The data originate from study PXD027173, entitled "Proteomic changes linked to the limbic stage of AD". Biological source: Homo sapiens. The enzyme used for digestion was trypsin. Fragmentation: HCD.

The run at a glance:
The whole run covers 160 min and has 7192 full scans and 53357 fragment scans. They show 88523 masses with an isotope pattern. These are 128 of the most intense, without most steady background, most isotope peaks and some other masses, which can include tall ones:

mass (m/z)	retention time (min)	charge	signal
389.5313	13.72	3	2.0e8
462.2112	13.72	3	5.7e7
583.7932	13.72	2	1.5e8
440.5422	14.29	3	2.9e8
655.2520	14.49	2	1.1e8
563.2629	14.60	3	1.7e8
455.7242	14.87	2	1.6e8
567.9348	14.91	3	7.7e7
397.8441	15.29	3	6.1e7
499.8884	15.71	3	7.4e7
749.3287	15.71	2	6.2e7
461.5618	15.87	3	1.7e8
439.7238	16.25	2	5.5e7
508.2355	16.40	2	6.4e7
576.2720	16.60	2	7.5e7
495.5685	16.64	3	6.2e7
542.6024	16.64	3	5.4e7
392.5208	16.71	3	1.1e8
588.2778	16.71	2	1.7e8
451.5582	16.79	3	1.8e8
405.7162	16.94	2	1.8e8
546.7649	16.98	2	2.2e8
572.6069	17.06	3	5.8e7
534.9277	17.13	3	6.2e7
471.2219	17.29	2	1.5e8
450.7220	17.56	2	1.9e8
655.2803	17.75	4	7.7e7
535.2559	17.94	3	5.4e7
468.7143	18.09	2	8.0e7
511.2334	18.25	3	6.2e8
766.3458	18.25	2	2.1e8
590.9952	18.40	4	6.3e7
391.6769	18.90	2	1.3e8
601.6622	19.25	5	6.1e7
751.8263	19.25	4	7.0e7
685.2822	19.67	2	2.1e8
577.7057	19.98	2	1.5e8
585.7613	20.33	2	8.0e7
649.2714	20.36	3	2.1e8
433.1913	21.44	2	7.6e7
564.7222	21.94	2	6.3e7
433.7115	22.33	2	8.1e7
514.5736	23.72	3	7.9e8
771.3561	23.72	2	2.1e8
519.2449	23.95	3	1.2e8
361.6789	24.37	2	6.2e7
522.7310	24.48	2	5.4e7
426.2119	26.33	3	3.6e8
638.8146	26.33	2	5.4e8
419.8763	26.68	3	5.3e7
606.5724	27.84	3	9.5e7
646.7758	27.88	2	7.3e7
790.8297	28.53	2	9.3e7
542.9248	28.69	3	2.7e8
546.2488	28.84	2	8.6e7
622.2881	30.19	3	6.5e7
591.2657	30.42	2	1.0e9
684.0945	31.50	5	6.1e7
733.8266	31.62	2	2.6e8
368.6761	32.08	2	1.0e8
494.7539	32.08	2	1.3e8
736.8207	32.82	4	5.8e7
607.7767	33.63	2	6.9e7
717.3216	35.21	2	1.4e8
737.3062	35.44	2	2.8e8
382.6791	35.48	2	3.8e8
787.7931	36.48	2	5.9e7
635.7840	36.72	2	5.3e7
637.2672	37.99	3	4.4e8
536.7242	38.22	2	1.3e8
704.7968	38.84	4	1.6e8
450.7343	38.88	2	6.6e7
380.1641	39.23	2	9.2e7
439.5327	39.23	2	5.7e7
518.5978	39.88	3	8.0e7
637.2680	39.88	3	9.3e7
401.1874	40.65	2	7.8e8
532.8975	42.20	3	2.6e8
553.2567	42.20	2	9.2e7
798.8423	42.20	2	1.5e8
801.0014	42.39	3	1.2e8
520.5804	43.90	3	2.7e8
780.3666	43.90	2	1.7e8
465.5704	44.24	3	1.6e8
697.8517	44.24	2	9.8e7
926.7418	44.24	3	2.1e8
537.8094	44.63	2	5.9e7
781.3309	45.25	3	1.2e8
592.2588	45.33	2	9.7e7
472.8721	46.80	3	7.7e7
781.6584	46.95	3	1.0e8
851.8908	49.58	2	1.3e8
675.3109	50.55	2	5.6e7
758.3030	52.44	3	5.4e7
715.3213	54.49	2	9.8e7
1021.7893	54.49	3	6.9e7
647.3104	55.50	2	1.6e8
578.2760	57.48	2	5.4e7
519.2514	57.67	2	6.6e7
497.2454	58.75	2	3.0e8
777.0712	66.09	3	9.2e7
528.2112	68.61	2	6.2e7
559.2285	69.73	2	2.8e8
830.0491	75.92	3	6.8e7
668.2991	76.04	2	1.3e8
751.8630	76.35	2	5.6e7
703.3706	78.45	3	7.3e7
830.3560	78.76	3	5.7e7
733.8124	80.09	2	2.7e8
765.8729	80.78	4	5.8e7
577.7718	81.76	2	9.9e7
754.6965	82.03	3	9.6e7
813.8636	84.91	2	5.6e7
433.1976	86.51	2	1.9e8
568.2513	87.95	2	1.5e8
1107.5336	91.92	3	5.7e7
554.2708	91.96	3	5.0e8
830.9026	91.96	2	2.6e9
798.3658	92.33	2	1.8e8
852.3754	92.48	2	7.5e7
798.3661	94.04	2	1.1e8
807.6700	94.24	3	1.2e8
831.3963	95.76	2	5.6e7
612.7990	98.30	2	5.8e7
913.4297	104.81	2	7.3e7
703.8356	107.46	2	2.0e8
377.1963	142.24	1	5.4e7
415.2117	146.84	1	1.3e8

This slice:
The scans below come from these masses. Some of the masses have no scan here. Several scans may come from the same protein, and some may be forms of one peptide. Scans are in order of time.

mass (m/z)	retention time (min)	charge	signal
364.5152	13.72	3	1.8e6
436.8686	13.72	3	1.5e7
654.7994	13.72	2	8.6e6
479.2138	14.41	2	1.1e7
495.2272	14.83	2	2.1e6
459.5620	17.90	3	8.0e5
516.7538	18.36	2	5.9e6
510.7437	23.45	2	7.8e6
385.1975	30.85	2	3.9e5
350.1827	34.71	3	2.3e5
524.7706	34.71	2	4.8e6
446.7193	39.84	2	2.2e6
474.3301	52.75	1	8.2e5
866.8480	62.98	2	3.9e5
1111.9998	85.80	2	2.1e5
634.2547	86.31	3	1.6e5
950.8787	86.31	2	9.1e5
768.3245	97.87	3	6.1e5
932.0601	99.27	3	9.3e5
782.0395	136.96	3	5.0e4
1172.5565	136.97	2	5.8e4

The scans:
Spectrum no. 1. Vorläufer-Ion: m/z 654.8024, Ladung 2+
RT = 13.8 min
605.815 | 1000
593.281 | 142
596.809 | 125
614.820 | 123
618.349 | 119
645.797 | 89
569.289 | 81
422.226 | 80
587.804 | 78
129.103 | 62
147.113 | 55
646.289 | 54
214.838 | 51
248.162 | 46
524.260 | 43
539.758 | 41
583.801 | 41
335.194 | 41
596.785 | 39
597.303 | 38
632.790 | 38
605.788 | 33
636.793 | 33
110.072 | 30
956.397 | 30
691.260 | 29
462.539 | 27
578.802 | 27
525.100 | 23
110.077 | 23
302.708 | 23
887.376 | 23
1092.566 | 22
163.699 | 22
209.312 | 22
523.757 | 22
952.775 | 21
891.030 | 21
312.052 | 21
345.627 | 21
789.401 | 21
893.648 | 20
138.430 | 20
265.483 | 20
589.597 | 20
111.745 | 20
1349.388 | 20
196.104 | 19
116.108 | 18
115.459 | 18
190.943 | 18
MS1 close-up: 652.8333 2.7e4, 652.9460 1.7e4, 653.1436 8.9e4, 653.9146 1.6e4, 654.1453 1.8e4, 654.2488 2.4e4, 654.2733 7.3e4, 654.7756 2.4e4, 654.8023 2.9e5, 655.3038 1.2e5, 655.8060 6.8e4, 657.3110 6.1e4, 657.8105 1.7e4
Fragment matches:
m/z 147.113: y1 +K
m/z 248.162: y2 +T
m/z 335.194: y3 +S
m/z 422.226: y4 +S
m/z 618.349: y6 +PV
m/z 539.758: y9 2+ +RHS(ph)
m/z 524.260: b4
m/z 691.260: b5 +S(ph)
m/z 887.376: b7 +PV
m/z 129.103: y1-H2O
m/z 593.281: b5-H3PO4
m/z 789.401: b7-H3PO4
m/z 956.397: b8-H2O
m/z 605.815: precursor-H3PO4 2+
m/z 645.797: precursor-H2O 2+
m/z 646.289: precursor-NH3 2+
m/z 110.072: Imm-H
Best match: TERHS(ph)PVSSTK (0.99)
Protein: Ankyrin-2 (ANK2, Q01484)

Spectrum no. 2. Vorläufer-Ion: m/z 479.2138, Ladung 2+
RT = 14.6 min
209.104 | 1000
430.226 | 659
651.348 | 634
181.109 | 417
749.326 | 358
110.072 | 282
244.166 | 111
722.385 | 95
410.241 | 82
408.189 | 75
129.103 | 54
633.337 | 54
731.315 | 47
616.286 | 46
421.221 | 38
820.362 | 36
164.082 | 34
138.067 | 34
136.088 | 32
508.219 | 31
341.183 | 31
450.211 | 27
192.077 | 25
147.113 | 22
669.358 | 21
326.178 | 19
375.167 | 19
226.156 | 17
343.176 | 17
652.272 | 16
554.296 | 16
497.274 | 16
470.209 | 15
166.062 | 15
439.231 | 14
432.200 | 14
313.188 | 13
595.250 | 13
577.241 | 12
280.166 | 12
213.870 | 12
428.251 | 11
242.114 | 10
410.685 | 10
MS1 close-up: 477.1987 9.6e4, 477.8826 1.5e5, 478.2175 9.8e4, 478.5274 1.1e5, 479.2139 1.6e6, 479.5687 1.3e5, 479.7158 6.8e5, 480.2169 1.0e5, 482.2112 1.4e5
Fragment matches:
m/z 147.113: y1 +K
m/z 244.166: y2 +P
m/z 508.219: y4 +PS(ph)
m/z 595.250: y5 +S
m/z 652.272: y6 +G
m/z 749.326: y7 +P
m/z 375.167: y7 2+
m/z 820.362: y8 +A
m/z 410.685: y8 2+
m/z 209.104: b2 +HA
m/z 450.211: b5 +PGS
m/z 129.103: y1-H2O
m/z 226.156: y2-H2O
m/z 313.188: y3-H3PO4
m/z 410.241: y4-H3PO4
m/z 497.274: y5-H3PO4
m/z 577.241: y5-H2O
m/z 554.296: y6-H3PO4
m/z 651.348: y7-H3PO4
m/z 731.315: y7-H2O
m/z 326.178: y7-H3PO4 2+
m/z 722.385: y8-H3PO4
m/z 432.200: b5-H2O
m/z 616.286: b7-H3PO4
m/z 181.109: a2
m/z 430.226: precursor-H3PO4 2+
m/z 470.209: precursor-H2O 2+
m/z 242.114: int(PGS)
m/z 110.072: Imm-H
Best match: HAPGSPS(ph)PK (0.98)
Protein: Ankyrin-2 (ANK2, Q01484)

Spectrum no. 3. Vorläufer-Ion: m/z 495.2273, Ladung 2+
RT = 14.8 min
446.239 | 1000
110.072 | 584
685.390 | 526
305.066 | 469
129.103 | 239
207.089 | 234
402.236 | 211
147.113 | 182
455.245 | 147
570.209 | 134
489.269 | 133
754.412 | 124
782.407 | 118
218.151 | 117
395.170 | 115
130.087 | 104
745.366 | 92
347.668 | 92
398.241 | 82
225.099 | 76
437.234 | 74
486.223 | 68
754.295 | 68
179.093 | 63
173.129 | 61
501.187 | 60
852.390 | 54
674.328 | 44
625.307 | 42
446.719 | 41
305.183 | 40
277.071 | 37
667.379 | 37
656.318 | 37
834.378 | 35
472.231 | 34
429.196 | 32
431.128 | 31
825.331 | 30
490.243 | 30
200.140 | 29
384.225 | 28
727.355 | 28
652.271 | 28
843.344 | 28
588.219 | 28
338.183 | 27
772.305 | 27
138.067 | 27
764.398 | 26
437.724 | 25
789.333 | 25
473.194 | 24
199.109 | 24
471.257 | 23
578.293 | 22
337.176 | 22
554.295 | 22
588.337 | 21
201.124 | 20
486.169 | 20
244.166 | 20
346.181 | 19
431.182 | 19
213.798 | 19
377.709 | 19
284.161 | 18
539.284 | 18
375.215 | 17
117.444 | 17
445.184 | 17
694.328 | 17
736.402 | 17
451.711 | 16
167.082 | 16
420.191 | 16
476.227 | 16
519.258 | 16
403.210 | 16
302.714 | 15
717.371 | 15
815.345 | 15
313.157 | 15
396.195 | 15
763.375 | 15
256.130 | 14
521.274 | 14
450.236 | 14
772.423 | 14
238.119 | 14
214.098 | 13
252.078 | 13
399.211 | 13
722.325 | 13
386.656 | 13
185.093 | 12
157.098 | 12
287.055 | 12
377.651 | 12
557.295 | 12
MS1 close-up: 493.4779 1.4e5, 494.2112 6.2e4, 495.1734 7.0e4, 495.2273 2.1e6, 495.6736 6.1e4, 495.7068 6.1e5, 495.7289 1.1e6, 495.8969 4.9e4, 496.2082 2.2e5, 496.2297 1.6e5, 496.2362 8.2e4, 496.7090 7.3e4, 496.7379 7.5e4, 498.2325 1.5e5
Fragment matches:
m/z 147.113: y1 +K
m/z 218.151: y2 +A
m/z 305.183: y3 +S
m/z 402.236: y4 +P
m/z 489.269: y5 +S
m/z 588.337: y6 +V
m/z 685.390: y7 +P
m/z 852.390: y8 +S(ph)
m/z 305.066: b2 +HS(ph)
m/z 501.187: b4 +PV
m/z 588.219: b5 +S
m/z 772.305: b7 +PS
m/z 386.656: b7 2+
m/z 843.344: b8 +A
m/z 129.103: y1-H2O
m/z 130.087: y1-NH3
m/z 200.140: y2-H2O
m/z 201.124: y2-NH3
m/z 384.225: y4-H2O
m/z 471.257: y5-H2O
m/z 667.379: y7-H2O
m/z 754.412: y8-H3PO4
m/z 834.378: y8-H2O
m/z 377.709: y8-H3PO4 2+
m/z 207.089: b2-H3PO4
m/z 287.055: b2-H2O
m/z 403.210: b4-H3PO4
m/z 490.243: b5-H3PO4
m/z 570.209: b5-H2O
m/z 674.328: b7-H3PO4
m/z 754.295: b7-H2O
m/z 377.651: b7-H2O 2+
m/z 745.366: b8-H3PO4
m/z 825.331: b8-H2O
m/z 277.071: a2
m/z 473.194: a4
m/z 815.345: a8
m/z 446.239: precursor-H3PO4 2+
m/z 486.223: precursor-H2O 2+
m/z 157.098: int(SP-CO)
m/z 167.082: int(SP-H2O)
m/z 185.093: int(SP)
m/z 238.119: int(PSA-H2O)
m/z 256.130: int(PSA)
m/z 284.161: int(PVS)
m/z 539.284: int(PVSPSA)
m/z 110.072: Imm-H
Best match: HS(ph)PVSPSAK (0.99)
Protein: Ankyrin-2 (ANK2, Q01484)

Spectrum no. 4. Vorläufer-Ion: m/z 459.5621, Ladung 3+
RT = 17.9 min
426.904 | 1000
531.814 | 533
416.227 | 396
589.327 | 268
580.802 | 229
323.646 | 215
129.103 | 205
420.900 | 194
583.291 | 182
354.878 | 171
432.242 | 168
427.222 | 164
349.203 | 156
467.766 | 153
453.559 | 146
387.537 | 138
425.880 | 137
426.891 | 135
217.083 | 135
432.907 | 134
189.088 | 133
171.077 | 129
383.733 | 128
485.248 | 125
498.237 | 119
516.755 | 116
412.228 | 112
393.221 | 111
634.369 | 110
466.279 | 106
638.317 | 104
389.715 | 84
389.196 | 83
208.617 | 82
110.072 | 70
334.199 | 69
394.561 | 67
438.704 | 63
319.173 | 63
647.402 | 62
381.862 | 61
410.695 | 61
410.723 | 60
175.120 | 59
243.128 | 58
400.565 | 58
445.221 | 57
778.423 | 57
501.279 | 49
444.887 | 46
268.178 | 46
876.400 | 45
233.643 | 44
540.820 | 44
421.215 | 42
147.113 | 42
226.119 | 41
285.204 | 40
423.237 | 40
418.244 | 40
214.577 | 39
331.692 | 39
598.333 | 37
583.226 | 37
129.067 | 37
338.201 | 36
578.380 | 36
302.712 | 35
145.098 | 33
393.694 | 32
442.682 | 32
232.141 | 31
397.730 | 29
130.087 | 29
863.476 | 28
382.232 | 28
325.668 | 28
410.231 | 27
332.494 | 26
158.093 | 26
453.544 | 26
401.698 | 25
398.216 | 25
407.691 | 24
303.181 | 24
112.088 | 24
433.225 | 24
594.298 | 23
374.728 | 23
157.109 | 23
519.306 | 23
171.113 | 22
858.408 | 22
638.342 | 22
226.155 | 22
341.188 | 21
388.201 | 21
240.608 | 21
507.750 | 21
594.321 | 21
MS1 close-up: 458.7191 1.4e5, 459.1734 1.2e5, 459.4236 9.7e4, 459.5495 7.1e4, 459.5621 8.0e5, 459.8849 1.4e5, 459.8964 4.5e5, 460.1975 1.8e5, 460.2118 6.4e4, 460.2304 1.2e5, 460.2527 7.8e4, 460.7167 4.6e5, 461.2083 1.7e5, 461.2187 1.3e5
Fragment matches:
m/z 175.120: y1 +R
m/z 232.141: y2 +G
m/z 319.173: y3 +S
m/z 416.227: y4 +P
m/z 208.617: y4 2+
m/z 583.226: y5 +S(ph)
m/z 876.400: y8 +PPV
m/z 438.704: y8 2+
m/z 516.755: y9 2+ +R
m/z 580.802: y10 2+ +K
m/z 387.537: y10 3+
m/z 638.317: y11 2+ +D
m/z 425.880: y11 3+
m/z 217.083: b2 +TD
m/z 501.279: b4 +KR
m/z 598.333: b5 +P
m/z 397.730: b7 2+ +PV
m/z 157.109: y1-H2O
m/z 158.093: y1-NH3
m/z 398.216: y4-H2O
m/z 485.248: y5-H3PO4
m/z 243.128: y5-H3PO4 2+
m/z 341.188: y7-H3PO4 2+
m/z 778.423: y8-H3PO4
m/z 389.715: y8-H3PO4 2+
m/z 467.766: y9-H3PO4 2+
m/z 507.750: y9-H2O 2+
m/z 531.814: y10-H3PO4 2+
m/z 589.327: y11-H3PO4 2+
m/z 863.476: b8-H3PO4
m/z 432.242: b8-H3PO4 2+
m/z 189.088: a2
m/z 426.904: precursor-H3PO4 3+
m/z 453.559: precursor-H2O 3+
m/z 285.204: int(KR)
m/z 112.088: Imm-R-NH3
Best match: TDKRPPVS(ph)PSGR (0.99)
Protein: Ankyrin-2 (ANK2, Q01484)

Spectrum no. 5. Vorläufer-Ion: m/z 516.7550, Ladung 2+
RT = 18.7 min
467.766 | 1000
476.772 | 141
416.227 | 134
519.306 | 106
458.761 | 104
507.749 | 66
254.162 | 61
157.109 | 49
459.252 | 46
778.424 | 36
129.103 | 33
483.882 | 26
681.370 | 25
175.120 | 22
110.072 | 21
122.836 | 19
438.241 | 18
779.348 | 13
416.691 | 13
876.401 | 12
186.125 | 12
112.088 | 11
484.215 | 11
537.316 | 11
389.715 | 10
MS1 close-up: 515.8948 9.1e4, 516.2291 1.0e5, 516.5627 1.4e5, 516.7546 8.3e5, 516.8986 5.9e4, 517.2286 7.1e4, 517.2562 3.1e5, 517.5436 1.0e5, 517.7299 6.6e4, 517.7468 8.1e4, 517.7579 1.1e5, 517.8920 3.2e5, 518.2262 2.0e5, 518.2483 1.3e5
Relative to scan 4, this peptide measures about 344.17 Da lighter. The peaks in common include scan 4's y1, y4 and y8. Shifted by that mass: scan 4's b5 to 254.162 (b2 here).
Fragment matches:
m/z 175.120: y1 +R
m/z 416.227: y4 +PSG
m/z 779.348: y7 +PVS(ph)
m/z 876.401: y8 +P
m/z 254.162: b2 +RP
m/z 157.109: y1-H2O
m/z 681.370: y7-H3PO4
m/z 778.424: y8-H3PO4
m/z 389.715: y8-H3PO4 2+
m/z 519.306: b5-H3PO4
m/z 467.766: precursor-H3PO4 2+
m/z 507.749: precursor-H2O 2+
m/z 112.088: Imm-R-NH3
Best match: RPPVS(ph)PSGR (0.95)
Protein: Ankyrin-2 (ANK2, Q01484)

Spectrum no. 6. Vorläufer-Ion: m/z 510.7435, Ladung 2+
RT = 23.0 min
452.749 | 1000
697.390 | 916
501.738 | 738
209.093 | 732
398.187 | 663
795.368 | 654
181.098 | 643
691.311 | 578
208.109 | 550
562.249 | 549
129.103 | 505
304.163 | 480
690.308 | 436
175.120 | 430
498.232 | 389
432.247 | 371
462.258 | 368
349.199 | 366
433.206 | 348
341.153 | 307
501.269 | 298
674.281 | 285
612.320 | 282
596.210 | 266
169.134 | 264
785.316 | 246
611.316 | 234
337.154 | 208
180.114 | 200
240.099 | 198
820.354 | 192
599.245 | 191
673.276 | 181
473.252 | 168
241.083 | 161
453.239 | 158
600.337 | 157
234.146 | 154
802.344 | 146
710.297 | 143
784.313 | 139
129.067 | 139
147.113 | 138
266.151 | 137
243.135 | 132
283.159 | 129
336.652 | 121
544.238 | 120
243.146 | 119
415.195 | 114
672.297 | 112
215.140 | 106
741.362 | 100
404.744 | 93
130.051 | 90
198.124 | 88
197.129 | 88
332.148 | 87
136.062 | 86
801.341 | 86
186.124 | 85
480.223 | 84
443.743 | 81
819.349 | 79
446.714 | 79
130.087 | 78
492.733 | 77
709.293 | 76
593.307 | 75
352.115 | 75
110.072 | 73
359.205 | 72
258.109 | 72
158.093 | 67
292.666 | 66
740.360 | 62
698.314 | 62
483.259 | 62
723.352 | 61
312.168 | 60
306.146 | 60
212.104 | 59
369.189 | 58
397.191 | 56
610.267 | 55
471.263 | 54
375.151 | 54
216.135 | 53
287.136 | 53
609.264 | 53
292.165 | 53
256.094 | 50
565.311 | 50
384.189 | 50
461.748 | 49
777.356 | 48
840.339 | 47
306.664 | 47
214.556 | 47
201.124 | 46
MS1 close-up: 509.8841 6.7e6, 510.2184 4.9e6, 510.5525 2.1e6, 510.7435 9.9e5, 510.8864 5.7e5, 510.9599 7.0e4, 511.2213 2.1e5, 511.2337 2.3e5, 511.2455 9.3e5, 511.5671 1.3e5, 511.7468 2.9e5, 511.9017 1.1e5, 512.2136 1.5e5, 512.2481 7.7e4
Fragment matches:
m/z 147.113: y1 +K
m/z 234.146: y2 +S
m/z 432.247: y4 +PT
m/z 599.245: y5 +S(ph)
m/z 698.314: y6 +V
m/z 795.368: y7 +P
m/z 398.187: y7 2+
m/z 446.714: y8 2+ +P
m/z 129.103: y1-H2O
m/z 130.087: y1-NH3
m/z 216.135: y2-H2O
m/z 501.269: y5-H3PO4
m/z 600.337: y6-H3PO4
m/z 697.390: y7-H3PO4
m/z 777.356: y7-H2O
m/z 349.199: y7-H3PO4 2+
m/z 208.109: b2-H2O
m/z 209.093: b2-NH3
m/z 306.146: b3-NH3
m/z 198.124: a2
m/z 501.738: precursor-H2O 2+
Best match: QPPVS(ph)PTSK (0.99)
Protein: Ankyrin-2 (ANK2, Q01484)

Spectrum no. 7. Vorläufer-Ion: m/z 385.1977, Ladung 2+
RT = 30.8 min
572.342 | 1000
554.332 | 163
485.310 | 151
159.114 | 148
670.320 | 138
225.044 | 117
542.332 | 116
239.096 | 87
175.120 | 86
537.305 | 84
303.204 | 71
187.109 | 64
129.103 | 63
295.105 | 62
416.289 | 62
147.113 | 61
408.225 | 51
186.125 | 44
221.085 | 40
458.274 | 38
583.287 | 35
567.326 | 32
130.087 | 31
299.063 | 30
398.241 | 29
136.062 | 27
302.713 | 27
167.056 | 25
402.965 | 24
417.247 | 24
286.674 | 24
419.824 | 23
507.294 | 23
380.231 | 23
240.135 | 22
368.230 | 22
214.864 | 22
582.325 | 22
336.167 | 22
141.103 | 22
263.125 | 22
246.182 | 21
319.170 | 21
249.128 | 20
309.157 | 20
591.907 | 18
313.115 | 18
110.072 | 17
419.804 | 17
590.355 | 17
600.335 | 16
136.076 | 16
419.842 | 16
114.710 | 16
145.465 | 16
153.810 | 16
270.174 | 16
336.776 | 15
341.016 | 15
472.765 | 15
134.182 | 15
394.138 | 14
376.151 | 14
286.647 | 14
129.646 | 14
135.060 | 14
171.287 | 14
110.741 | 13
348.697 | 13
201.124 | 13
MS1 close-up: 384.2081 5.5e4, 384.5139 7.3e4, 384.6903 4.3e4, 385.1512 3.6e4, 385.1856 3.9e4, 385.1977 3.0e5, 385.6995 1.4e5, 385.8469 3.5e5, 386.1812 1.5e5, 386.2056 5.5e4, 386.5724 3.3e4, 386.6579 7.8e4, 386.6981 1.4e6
Fragment matches:
m/z 147.113: y1 +K
m/z 246.182: y2 +V
m/z 303.204: y3 +G
m/z 416.289: y4 +I
m/z 583.287: y5 +S(ph)
m/z 670.320: y6 +S
m/z 187.109: b2 +VS
m/z 129.103: y1-H2O
m/z 130.087: y1-NH3
m/z 485.310: y5-H3PO4
m/z 572.342: y6-H3PO4
m/z 286.674: y6-H3PO4 2+
m/z 159.114: a2
Best match: VSS(ph)IGVK (0.95)
Protein: Ankyrin-2 (ANK2, Q01484) (or a close relative)

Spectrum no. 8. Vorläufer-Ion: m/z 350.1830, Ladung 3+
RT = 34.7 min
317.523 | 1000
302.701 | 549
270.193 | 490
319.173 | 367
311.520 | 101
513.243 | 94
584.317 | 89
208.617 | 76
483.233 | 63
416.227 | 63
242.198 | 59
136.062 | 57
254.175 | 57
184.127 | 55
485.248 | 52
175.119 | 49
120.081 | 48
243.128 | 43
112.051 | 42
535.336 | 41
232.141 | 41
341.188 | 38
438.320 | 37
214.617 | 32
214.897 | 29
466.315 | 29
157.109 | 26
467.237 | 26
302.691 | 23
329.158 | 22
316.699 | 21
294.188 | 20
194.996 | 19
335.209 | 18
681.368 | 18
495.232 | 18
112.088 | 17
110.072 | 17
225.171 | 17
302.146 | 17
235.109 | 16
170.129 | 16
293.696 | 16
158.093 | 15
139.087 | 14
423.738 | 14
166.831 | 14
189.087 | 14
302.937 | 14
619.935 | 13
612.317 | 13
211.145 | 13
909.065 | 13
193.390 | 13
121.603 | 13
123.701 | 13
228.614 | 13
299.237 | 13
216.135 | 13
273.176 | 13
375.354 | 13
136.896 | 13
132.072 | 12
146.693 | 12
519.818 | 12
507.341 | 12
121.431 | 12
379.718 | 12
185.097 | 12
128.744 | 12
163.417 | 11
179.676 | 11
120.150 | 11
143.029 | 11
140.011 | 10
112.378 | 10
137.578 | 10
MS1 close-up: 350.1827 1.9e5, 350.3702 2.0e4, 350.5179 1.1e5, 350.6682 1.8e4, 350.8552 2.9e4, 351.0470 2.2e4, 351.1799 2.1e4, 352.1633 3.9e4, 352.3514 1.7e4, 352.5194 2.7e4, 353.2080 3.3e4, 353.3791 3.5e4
Fragment matches:
m/z 175.119: y1 +R
m/z 232.141: y2 +G
m/z 319.173: y3 +S
m/z 416.227: y4 +P
m/z 208.617: y4 2+
m/z 270.193: b2 +RL
m/z 184.127: b3 2+ +P
m/z 466.315: b4 +V
m/z 157.109: y1-H2O
m/z 158.093: y1-NH3
m/z 302.146: y3-NH3
m/z 485.248: y5-H3PO4
m/z 243.128: y5-H3PO4 2+
m/z 584.317: y6-H3PO4
m/z 681.368: y7-H3PO4
m/z 341.188: y7-H3PO4 2+
m/z 535.336: b5-H3PO4
m/z 316.699: b6-H3PO4 2+
m/z 242.198: a2
m/z 438.320: a4
m/z 317.523: precursor-H3PO4 3+
m/z 211.145: int(LP)
m/z 112.088: Imm-R-NH3
Best match: RLPVS(ph)PSGR (0.99)
Protein: Ankyrin-2 (ANK2, Q01484)

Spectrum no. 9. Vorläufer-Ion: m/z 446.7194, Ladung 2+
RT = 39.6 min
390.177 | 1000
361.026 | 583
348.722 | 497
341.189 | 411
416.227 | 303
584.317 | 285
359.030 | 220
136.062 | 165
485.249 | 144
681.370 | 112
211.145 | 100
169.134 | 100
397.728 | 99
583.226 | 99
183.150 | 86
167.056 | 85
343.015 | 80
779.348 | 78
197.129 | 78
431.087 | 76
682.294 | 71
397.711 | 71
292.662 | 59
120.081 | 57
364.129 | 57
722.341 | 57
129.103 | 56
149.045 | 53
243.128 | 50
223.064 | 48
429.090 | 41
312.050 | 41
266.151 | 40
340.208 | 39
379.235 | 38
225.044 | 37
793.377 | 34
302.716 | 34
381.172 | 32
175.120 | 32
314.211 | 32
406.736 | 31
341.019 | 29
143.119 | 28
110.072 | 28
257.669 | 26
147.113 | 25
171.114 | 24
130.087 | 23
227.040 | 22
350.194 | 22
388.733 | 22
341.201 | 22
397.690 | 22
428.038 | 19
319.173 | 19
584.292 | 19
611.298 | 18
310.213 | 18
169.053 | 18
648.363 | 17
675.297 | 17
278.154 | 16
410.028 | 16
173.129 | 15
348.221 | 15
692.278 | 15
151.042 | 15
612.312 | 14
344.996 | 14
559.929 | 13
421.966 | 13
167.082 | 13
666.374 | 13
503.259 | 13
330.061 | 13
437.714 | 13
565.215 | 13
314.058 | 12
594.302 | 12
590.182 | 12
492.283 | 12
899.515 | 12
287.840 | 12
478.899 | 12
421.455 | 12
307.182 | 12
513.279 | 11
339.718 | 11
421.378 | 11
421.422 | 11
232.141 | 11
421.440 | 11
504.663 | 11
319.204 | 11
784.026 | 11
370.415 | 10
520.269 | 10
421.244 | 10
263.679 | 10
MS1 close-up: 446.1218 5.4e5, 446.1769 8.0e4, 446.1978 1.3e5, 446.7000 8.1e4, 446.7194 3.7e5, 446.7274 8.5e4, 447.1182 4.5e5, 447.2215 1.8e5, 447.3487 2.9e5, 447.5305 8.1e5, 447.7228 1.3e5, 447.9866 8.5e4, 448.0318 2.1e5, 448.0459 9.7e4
Relative to scan 8, the neutral mass is about 156.10 Da lighter. The peaks in common include scan 8's y1, y2, y3 and y4. Moved by the same mass: that scan's b4 to 310.213 (b3 here).
Fragment matches:
m/z 175.120: y1 +R
m/z 232.141: y2 +G
m/z 319.173: y3 +S
m/z 416.227: y4 +P
m/z 583.226: y5 +S(ph)
m/z 682.294: y6 +V
m/z 779.348: y7 +P
m/z 390.177: y7 2+
m/z 211.145: b2 +LP
m/z 310.213: b3 +V
m/z 485.249: y5-H3PO4
m/z 565.215: y5-H2O
m/z 243.128: y5-H3PO4 2+
m/z 584.317: y6-H3PO4
m/z 292.662: y6-H3PO4 2+
m/z 681.370: y7-H3PO4
m/z 341.189: y7-H3PO4 2+
m/z 381.172: y7-H2O 2+
m/z 379.235: b4-H3PO4
m/z 183.150: a2
m/z 397.728: precursor-H3PO4 2+
m/z 437.714: precursor-H2O 2+
m/z 169.134: int(PV-CO)
m/z 197.129: int(PV)
m/z 364.129: int(PVS(ph))
Best match: LPVS(ph)PSGR (0.99)
Protein: Ankyrin-2 (ANK2, Q01484)

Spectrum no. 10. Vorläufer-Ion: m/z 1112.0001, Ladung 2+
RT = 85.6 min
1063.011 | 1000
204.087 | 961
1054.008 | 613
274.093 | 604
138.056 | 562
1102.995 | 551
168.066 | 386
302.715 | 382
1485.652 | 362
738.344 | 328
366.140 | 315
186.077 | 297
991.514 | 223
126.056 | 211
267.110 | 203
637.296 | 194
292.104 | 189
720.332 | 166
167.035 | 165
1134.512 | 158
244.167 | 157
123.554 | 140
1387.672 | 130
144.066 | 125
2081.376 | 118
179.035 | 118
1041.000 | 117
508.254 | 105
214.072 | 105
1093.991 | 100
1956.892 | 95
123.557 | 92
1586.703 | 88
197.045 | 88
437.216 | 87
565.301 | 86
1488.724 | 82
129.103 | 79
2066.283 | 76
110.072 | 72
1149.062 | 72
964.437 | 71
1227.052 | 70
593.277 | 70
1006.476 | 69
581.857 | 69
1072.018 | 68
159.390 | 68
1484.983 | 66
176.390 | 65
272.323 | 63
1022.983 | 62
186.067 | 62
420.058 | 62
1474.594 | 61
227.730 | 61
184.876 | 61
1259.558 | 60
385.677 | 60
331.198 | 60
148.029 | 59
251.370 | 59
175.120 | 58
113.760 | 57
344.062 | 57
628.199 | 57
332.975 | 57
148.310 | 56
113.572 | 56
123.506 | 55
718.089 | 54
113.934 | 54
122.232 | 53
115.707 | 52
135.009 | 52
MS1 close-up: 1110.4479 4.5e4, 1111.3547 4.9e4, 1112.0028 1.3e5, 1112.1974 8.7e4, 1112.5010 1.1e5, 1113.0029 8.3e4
Fragment matches:
m/z 244.167: y2 +PK
m/z 331.198: y3 +S
m/z 565.301: y5 +SF
m/z 991.514: y9
m/z 1259.558: y11 +TS(ph)
m/z 1485.652: y13 +PE
m/z 1586.703: y14 +T
m/z 1956.892: y18
m/z 267.110: b2 +HE
m/z 437.216: b4 +GL
m/z 508.254: b5 +A
m/z 637.296: b6 +E
m/z 738.344: b7 +T
m/z 964.437: b9 +PE
m/z 129.103: y1-H2O
m/z 1387.672: y13-H3PO4
m/z 1488.724: y14-H3PO4
m/z 720.332: b7-H2O
m/z 1134.512: b11-H3PO4
m/z 1063.011: precursor-H3PO4 2+
m/z 1102.995: precursor-H2O 2+
m/z 110.072: Imm-H
Best match: HEGLAETPETS(ph)PESLSFSPK (0.80); alternatively HEGLAETPET(ph)SPESLSFSPK (0.20)
The site of the modification is ambiguous.
Protein: Ankyrin-2 (ANK2, Q01484)

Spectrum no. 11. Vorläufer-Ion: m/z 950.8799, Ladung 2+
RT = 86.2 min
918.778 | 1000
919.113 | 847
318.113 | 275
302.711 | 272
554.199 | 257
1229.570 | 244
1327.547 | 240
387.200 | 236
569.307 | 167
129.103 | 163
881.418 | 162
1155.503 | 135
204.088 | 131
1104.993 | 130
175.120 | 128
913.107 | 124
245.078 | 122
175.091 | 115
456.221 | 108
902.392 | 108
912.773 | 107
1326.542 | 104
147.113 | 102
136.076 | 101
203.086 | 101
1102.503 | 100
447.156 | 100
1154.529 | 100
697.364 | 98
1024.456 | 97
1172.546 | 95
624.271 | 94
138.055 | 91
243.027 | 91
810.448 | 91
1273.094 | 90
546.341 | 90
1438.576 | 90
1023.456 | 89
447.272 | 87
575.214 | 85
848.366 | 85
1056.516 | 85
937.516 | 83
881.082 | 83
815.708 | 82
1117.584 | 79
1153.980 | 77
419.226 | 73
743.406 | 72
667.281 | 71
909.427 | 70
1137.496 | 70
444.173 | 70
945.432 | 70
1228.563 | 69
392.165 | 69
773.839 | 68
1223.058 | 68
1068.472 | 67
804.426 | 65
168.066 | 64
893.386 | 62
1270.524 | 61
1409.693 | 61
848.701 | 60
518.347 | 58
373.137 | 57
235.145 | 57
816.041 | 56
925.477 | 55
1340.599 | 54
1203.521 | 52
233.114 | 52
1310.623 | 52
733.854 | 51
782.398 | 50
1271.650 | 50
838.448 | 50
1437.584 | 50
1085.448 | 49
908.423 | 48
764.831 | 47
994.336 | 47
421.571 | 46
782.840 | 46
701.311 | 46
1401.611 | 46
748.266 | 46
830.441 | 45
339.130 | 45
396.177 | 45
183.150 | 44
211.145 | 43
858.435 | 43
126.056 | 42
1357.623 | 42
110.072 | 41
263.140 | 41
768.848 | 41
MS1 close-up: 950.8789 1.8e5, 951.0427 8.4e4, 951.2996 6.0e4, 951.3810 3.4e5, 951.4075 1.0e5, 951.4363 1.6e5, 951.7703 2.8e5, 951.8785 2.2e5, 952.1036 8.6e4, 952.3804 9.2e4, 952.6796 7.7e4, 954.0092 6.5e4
Fragment matches:
m/z 175.120: y1 +R
m/z 387.200: y3 +PD
m/z 554.199: y4 +S(ph)
m/z 667.281: y5 +I
m/z 908.423: y7 +LQ
m/z 1023.456: y8 +D
m/z 1326.542: y11 +GDM
m/z 203.086: b2 +MA
m/z 318.113: b3 +D
m/z 447.156: b4 +E
m/z 575.214: b5 +Q
m/z 456.221: y4-H3PO4
m/z 569.307: y5-H3PO4
m/z 697.364: y6-H3PO4
m/z 810.448: y7-H3PO4
m/z 925.477: y8-H3PO4
m/z 1056.516: y9-H3PO4
m/z 1228.563: y11-H3PO4
m/z 1437.584: y12-NH3
m/z 175.091: a2
m/z 373.137: int(DEQ)
m/z 444.173: int(ADEQ)
m/z 1024.456: y8 isotope
Best match: MADEQGDMDLQIS(ph)PDR (0.99)
Protein: Ankyrin-2 (ANK2, Q01484)

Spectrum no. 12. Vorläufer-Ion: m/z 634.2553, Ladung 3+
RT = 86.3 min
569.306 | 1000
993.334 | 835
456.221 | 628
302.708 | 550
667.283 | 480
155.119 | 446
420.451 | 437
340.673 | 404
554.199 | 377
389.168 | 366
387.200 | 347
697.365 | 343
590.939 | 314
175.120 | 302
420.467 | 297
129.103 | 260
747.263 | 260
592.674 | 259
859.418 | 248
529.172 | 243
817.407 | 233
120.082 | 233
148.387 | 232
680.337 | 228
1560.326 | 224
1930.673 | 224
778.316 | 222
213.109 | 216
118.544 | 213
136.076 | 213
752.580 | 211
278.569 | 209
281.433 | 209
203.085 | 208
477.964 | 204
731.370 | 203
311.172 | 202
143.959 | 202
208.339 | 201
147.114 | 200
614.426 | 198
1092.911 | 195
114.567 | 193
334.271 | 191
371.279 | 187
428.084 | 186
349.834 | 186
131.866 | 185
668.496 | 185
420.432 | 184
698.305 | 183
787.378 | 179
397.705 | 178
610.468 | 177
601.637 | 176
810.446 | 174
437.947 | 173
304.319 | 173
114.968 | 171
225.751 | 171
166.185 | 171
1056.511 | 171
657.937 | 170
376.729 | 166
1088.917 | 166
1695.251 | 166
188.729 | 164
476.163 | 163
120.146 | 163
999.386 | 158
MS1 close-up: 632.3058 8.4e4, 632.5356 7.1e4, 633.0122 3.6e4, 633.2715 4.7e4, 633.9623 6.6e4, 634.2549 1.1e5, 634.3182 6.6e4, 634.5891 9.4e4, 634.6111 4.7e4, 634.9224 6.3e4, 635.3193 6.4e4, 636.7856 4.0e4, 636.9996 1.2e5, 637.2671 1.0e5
Same neutral mass as scan 11, at another charge and at about the same time. Recurring here: that scan's b2, y1, y3, y4 and y5.
Fragment matches:
m/z 175.120: y1 +R
m/z 387.200: y3 +PD
m/z 554.199: y4 +S(ph)
m/z 667.283: y5 +I
m/z 203.085: b2 +MA
m/z 747.263: b7
m/z 993.334: b9 +MD
m/z 456.221: y4-H3PO4
m/z 569.306: y5-H3PO4
m/z 697.365: y6-H3PO4
m/z 778.316: y6-NH3
m/z 389.168: y6-H2O 2+
m/z 810.446: y7-H3PO4
m/z 1056.511: y9-H3PO4
Best match: MADEQGDMDLQIS(ph)PDR (0.99)
Protein: Ankyrin-2 (ANK2, Q01484)

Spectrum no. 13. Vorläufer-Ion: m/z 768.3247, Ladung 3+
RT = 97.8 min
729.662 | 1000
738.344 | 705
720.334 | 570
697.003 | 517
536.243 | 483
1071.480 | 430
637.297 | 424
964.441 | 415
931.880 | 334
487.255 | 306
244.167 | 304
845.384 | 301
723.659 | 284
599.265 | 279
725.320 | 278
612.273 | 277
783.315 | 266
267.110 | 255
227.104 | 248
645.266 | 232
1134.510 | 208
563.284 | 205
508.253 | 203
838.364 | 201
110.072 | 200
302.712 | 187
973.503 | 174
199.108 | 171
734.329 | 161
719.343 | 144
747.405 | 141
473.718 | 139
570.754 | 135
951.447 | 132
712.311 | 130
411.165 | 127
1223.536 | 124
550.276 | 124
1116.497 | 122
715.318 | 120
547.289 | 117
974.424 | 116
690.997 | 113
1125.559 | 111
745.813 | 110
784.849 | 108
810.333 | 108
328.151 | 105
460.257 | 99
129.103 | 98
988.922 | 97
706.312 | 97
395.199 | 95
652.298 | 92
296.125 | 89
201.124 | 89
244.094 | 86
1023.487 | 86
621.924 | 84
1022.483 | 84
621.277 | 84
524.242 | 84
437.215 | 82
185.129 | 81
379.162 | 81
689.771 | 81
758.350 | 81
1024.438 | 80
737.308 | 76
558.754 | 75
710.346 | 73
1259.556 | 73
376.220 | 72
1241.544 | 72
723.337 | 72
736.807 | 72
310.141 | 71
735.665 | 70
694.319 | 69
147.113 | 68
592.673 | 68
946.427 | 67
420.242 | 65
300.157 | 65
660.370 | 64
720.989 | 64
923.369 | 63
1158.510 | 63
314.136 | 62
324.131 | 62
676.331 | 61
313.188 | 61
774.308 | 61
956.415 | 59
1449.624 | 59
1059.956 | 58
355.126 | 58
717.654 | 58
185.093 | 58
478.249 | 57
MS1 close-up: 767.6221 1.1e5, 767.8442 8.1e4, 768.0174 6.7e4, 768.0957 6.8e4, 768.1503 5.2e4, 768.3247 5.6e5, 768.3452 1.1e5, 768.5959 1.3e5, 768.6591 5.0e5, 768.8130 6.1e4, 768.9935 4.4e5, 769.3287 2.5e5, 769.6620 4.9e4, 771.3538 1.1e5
Fragment matches:
m/z 147.113: y1 +K
m/z 244.167: y2 +P
m/z 411.165: y3 +S(ph)
m/z 645.266: y5 +SF
m/z 758.350: y6 +L
m/z 845.384: y7 +S
m/z 974.424: y8 +E
m/z 1071.480: y9 +P
m/z 536.243: y9 2+
m/z 783.315: y13 2+
m/z 267.110: b2 +HE
m/z 324.131: b3 +G
m/z 437.215: b4 +L
m/z 508.253: b5 +A
m/z 637.297: b6 +E
m/z 738.344: b7 +T
m/z 964.441: b9 +PE
m/z 129.103: y1-H2O
m/z 313.188: y3-H3PO4
m/z 460.257: y4-H3PO4
m/z 547.289: y5-H3PO4
m/z 314.136: y5-H2O 2+
m/z 660.370: y6-H3PO4
m/z 747.405: y7-H3PO4
m/z 956.415: y8-H2O
m/z 973.503: y9-H3PO4
m/z 487.255: y9-H3PO4 2+
m/z 570.754: y10-H3PO4 2+
m/z 1241.544: y11-H3PO4
m/z 621.277: y11-H3PO4 2+
m/z 734.329: y13-H3PO4 2+
m/z 774.308: y13-H2O 2+
m/z 784.849: y14-H3PO4 2+
m/z 720.334: b7-H2O
m/z 946.427: b9-H2O
m/z 473.718: b9-H2O 2+
m/z 524.242: b10-H2O 2+
m/z 1134.510: b11-H3PO4
m/z 710.346: a7
m/z 735.665: precursor-H3PO4 3+
m/z 185.129: int(LA)
m/z 199.108: int(TP)
m/z 201.124: int(SL)
m/z 227.104: int(PE)
m/z 300.157: int(EGL)
m/z 310.141: int(ETP-H2O)
m/z 328.151: int(ETP)
m/z 110.072: Imm-H
Best match: HEGLAETPETS(ph)PESLSFS(ph)PK (0.85); alternatively HEGLAETPET(ph)SPESLSFS(ph)PK (0.10)
The site of the modification is ambiguous.
Protein: Ankyrin-2 (ANK2, Q01484)

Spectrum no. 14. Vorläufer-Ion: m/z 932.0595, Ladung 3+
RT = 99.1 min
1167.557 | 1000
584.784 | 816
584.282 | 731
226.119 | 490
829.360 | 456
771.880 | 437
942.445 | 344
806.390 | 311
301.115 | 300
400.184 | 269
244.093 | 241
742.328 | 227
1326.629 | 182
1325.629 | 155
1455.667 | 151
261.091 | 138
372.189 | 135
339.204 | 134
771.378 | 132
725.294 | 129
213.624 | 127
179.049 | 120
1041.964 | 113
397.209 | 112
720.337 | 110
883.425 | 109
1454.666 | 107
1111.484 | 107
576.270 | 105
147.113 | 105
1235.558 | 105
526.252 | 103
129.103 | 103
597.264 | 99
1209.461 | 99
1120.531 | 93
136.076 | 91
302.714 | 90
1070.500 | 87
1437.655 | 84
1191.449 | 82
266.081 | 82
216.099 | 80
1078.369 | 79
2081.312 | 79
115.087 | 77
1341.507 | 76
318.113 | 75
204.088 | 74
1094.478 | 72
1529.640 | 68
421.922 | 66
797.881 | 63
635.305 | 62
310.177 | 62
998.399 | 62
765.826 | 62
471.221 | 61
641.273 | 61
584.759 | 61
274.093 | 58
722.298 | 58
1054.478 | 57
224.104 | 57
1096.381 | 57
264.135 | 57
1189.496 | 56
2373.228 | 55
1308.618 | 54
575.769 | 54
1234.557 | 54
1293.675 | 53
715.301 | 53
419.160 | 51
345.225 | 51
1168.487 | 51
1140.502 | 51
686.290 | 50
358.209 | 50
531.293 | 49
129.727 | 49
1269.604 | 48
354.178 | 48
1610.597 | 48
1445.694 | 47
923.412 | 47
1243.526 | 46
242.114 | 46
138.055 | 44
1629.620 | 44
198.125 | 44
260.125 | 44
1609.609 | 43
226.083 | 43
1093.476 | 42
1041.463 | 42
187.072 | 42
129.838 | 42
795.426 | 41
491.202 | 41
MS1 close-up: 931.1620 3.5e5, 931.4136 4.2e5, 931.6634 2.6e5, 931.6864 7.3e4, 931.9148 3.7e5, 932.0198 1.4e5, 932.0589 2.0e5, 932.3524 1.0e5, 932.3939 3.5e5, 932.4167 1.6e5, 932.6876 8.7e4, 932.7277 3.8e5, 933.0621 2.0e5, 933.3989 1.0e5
Fragment matches:
m/z 147.113: y1 +K
m/z 310.177: y2 +Y
m/z 397.209: y3 +S
m/z 526.252: y4 +E
m/z 742.328: y6 +SE
m/z 829.360: y7 +S
m/z 942.445: y8 +I
m/z 1070.500: y9 +Q
m/z 1167.557: y10 +P
m/z 584.282: y10 2+
m/z 1325.629: y12 +GT
m/z 1454.666: y13 +E
m/z 244.093: b2 +NE
m/z 301.115: b3 +G
m/z 400.184: b4 +V
m/z 471.221: b5 +A
m/z 1096.381: b11
m/z 1209.461: b12 +L
m/z 129.103: y1-H2O
m/z 725.294: y6-NH3
m/z 575.769: y10-NH3 2+
m/z 1437.655: y13-NH3
m/z 1041.463: y19-H2O 2+
m/z 1041.964: y19-NH3 2+
m/z 1189.496: y22-NH3 2+
m/z 226.083: b2-H2O
m/z 597.264: b7-H3PO4
m/z 998.399: b11-H3PO4
m/z 1078.369: b11-H2O
m/z 1111.484: b12-H3PO4
m/z 1191.449: b12-H2O
m/z 1529.640: b16-H3PO4
m/z 1609.609: b16-H2O
m/z 1610.597: b16-NH3
m/z 216.099: a2
m/z 372.189: a4
m/z 187.072: int(EG)
m/z 198.125: int(PQ-CO)
m/z 226.119: int(PQ)
m/z 261.091: int(ME)
m/z 318.113: int(MEG)
m/z 339.204: int(PQI)
m/z 419.160: int(MEGT)
m/z 136.076: Imm-Y
m/z 584.784: y10 2+ isotope
m/z 1326.629: y12 isotope
m/z 1455.667: y13 isotope
Best match: NEGVAGS(ph)PC(cam)GSLMEGTPQISSEESYK (0.95)
Protein: Ankyrin-2 (ANK2, Q01484)

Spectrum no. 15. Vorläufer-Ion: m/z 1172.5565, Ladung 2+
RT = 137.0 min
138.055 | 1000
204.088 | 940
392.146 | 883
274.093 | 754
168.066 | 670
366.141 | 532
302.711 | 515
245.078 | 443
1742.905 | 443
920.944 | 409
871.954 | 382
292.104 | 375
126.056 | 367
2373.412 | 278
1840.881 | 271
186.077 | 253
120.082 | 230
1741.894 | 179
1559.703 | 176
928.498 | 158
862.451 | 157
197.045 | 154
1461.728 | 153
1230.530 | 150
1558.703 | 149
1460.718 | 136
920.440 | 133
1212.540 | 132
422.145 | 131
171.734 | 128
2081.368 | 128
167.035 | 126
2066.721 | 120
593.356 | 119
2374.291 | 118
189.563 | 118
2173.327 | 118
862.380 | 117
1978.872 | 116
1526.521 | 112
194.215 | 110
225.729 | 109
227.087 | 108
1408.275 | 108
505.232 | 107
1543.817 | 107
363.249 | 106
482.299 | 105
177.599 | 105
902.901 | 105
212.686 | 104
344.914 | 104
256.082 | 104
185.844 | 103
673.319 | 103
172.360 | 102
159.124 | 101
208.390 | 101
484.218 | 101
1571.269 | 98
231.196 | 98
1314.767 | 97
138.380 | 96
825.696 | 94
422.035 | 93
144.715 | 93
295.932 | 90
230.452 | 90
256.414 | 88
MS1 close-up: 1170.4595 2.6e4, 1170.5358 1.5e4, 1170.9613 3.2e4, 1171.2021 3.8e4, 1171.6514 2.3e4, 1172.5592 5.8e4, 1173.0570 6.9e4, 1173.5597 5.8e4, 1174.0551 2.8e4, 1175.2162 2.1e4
Fragment matches:
m/z 1230.530: y12
m/z 1558.703: y15 +SLQ
m/z 920.440: y18 2+ +PAL
m/z 245.078: b2 +DE
m/z 392.146: b3 +F
m/z 505.232: b4 +L
m/z 673.319: b6 +PA
m/z 1460.718: y15-H3PO4
m/z 1741.894: y18-H3PO4
m/z 120.082: Imm-F
m/z 1461.728: y15-H3PO4 isotope
m/z 1559.703: y15 isotope
Best match: DEFLPALSLQSGALDGSSES(ph)LK (0.50); alternatively DEFLPALSLQSGALDGSS(ph)ESLK (0.20); alternatively DEFLPALSLQSGALDGS(ph)SESLK (0.15)
The site of the modification is ambiguous.
Protein: Ankyrin-2 (ANK2, Q01484)

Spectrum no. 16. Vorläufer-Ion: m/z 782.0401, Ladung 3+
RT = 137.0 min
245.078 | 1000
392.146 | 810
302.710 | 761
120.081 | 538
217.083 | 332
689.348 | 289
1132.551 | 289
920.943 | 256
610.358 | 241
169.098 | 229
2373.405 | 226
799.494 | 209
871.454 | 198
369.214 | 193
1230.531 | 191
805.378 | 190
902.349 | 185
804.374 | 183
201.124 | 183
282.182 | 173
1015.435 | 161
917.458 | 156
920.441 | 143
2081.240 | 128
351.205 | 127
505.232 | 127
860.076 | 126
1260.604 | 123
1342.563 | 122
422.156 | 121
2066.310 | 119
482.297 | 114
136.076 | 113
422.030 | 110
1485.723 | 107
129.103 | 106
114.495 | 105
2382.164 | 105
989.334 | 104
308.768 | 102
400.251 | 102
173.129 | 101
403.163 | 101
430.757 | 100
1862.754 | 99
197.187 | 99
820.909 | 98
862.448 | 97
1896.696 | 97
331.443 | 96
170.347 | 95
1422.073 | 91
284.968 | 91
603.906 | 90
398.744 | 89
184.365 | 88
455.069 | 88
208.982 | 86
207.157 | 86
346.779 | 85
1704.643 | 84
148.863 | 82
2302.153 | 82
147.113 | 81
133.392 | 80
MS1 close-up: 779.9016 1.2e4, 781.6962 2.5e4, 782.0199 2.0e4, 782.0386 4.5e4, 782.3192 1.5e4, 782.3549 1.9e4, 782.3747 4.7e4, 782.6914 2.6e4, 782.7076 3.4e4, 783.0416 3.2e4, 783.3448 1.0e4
Fragment matches:
m/z 147.113: y1 +K
m/z 902.349: y8
m/z 1015.435: y9 +L
m/z 1230.531: y12 +SGA
m/z 920.441: y18 2+
m/z 245.078: b2 +DE
m/z 392.146: b3 +F
m/z 505.232: b4 +L
m/z 129.103: y1-H2O
m/z 689.348: y7-H3PO4
m/z 804.374: y8-H3PO4
m/z 917.458: y9-H3PO4
m/z 1132.551: y12-H3PO4
m/z 1260.604: y13-H3PO4
m/z 871.454: y18-H3PO4 2+
m/z 217.083: a2
m/z 169.098: int(PA)
m/z 173.129: int(LS-CO)
m/z 201.124: int(LS)
m/z 282.182: int(LPA)
m/z 369.214: int(PALS)
m/z 482.297: int(PALSL)
m/z 610.358: int(PALSLQ)
m/z 120.081: Imm-F
m/z 805.378: y8-H3PO4 isotope
m/z 920.943: y18 2+ isotope
Best match: DEFLPALSLQSGALDGSSES(ph)LK (0.35); alternatively DEFLPALSLQSGALDGSS(ph)ESLK (0.30); alternatively DEFLPALSLQSGALDGS(ph)SESLK (0.25)
The site of the modification is ambiguous.
Protein: Ankyrin-2 (ANK2, Q01484)

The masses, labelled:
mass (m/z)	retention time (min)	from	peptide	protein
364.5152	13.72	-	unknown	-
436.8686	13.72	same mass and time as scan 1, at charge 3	TERHS(ph)PVSSTK	ANK2
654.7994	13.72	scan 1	TERHS(ph)PVSSTK	ANK2
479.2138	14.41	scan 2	HAPGSPS(ph)PK	ANK2
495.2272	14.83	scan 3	HS(ph)PVSPSAK	ANK2
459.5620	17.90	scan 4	TDKRPPVS(ph)PSGR	ANK2
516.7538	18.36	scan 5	RPPVS(ph)PSGR	ANK2
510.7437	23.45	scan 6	QPPVS(ph)PTSK	ANK2
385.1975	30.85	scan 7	VSS(ph)IGVK	ANK2 (or a close relative)
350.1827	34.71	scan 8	RLPVS(ph)PSGR	ANK2
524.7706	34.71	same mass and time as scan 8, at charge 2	RLPVS(ph)PSGR	ANK2
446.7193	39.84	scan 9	LPVS(ph)PSGR	ANK2
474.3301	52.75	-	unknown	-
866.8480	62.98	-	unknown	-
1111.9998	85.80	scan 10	HEGLAETPETS(ph)PESLSFSPK (site uncertain)	ANK2
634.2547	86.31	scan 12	MADEQGDMDLQIS(ph)PDR	ANK2
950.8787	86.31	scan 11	MADEQGDMDLQIS(ph)PDR	ANK2
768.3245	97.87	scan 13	HEGLAETPETS(ph)PESLSFS(ph)PK (site uncertain)	ANK2
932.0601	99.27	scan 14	NEGVAGS(ph)PC(cam)GSLMEGTPQISSEESYK	ANK2
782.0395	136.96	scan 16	DEFLPALSLQSGALDGSSES(ph)LK (site uncertain)	ANK2
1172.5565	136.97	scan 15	DEFLPALSLQSGALDGSSES(ph)LK (site uncertain)	ANK2

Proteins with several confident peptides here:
- Scans 1, 2, 3, 4, 5, 6, 7, 8, 9, 10, 11, 12, 13, 14, 15 and 16: 13 peptides of Ankyrin-2 (ANK2, Q01484). These scans cover residues 1818-1826, 1854-1862, 1887-1897, 1910-1921, 1936-1944, 1972-1980, 2070-2076, 2115-2130 and 2185-2252 of its 3957 residues. 1 of the peptides could also come from a close relative.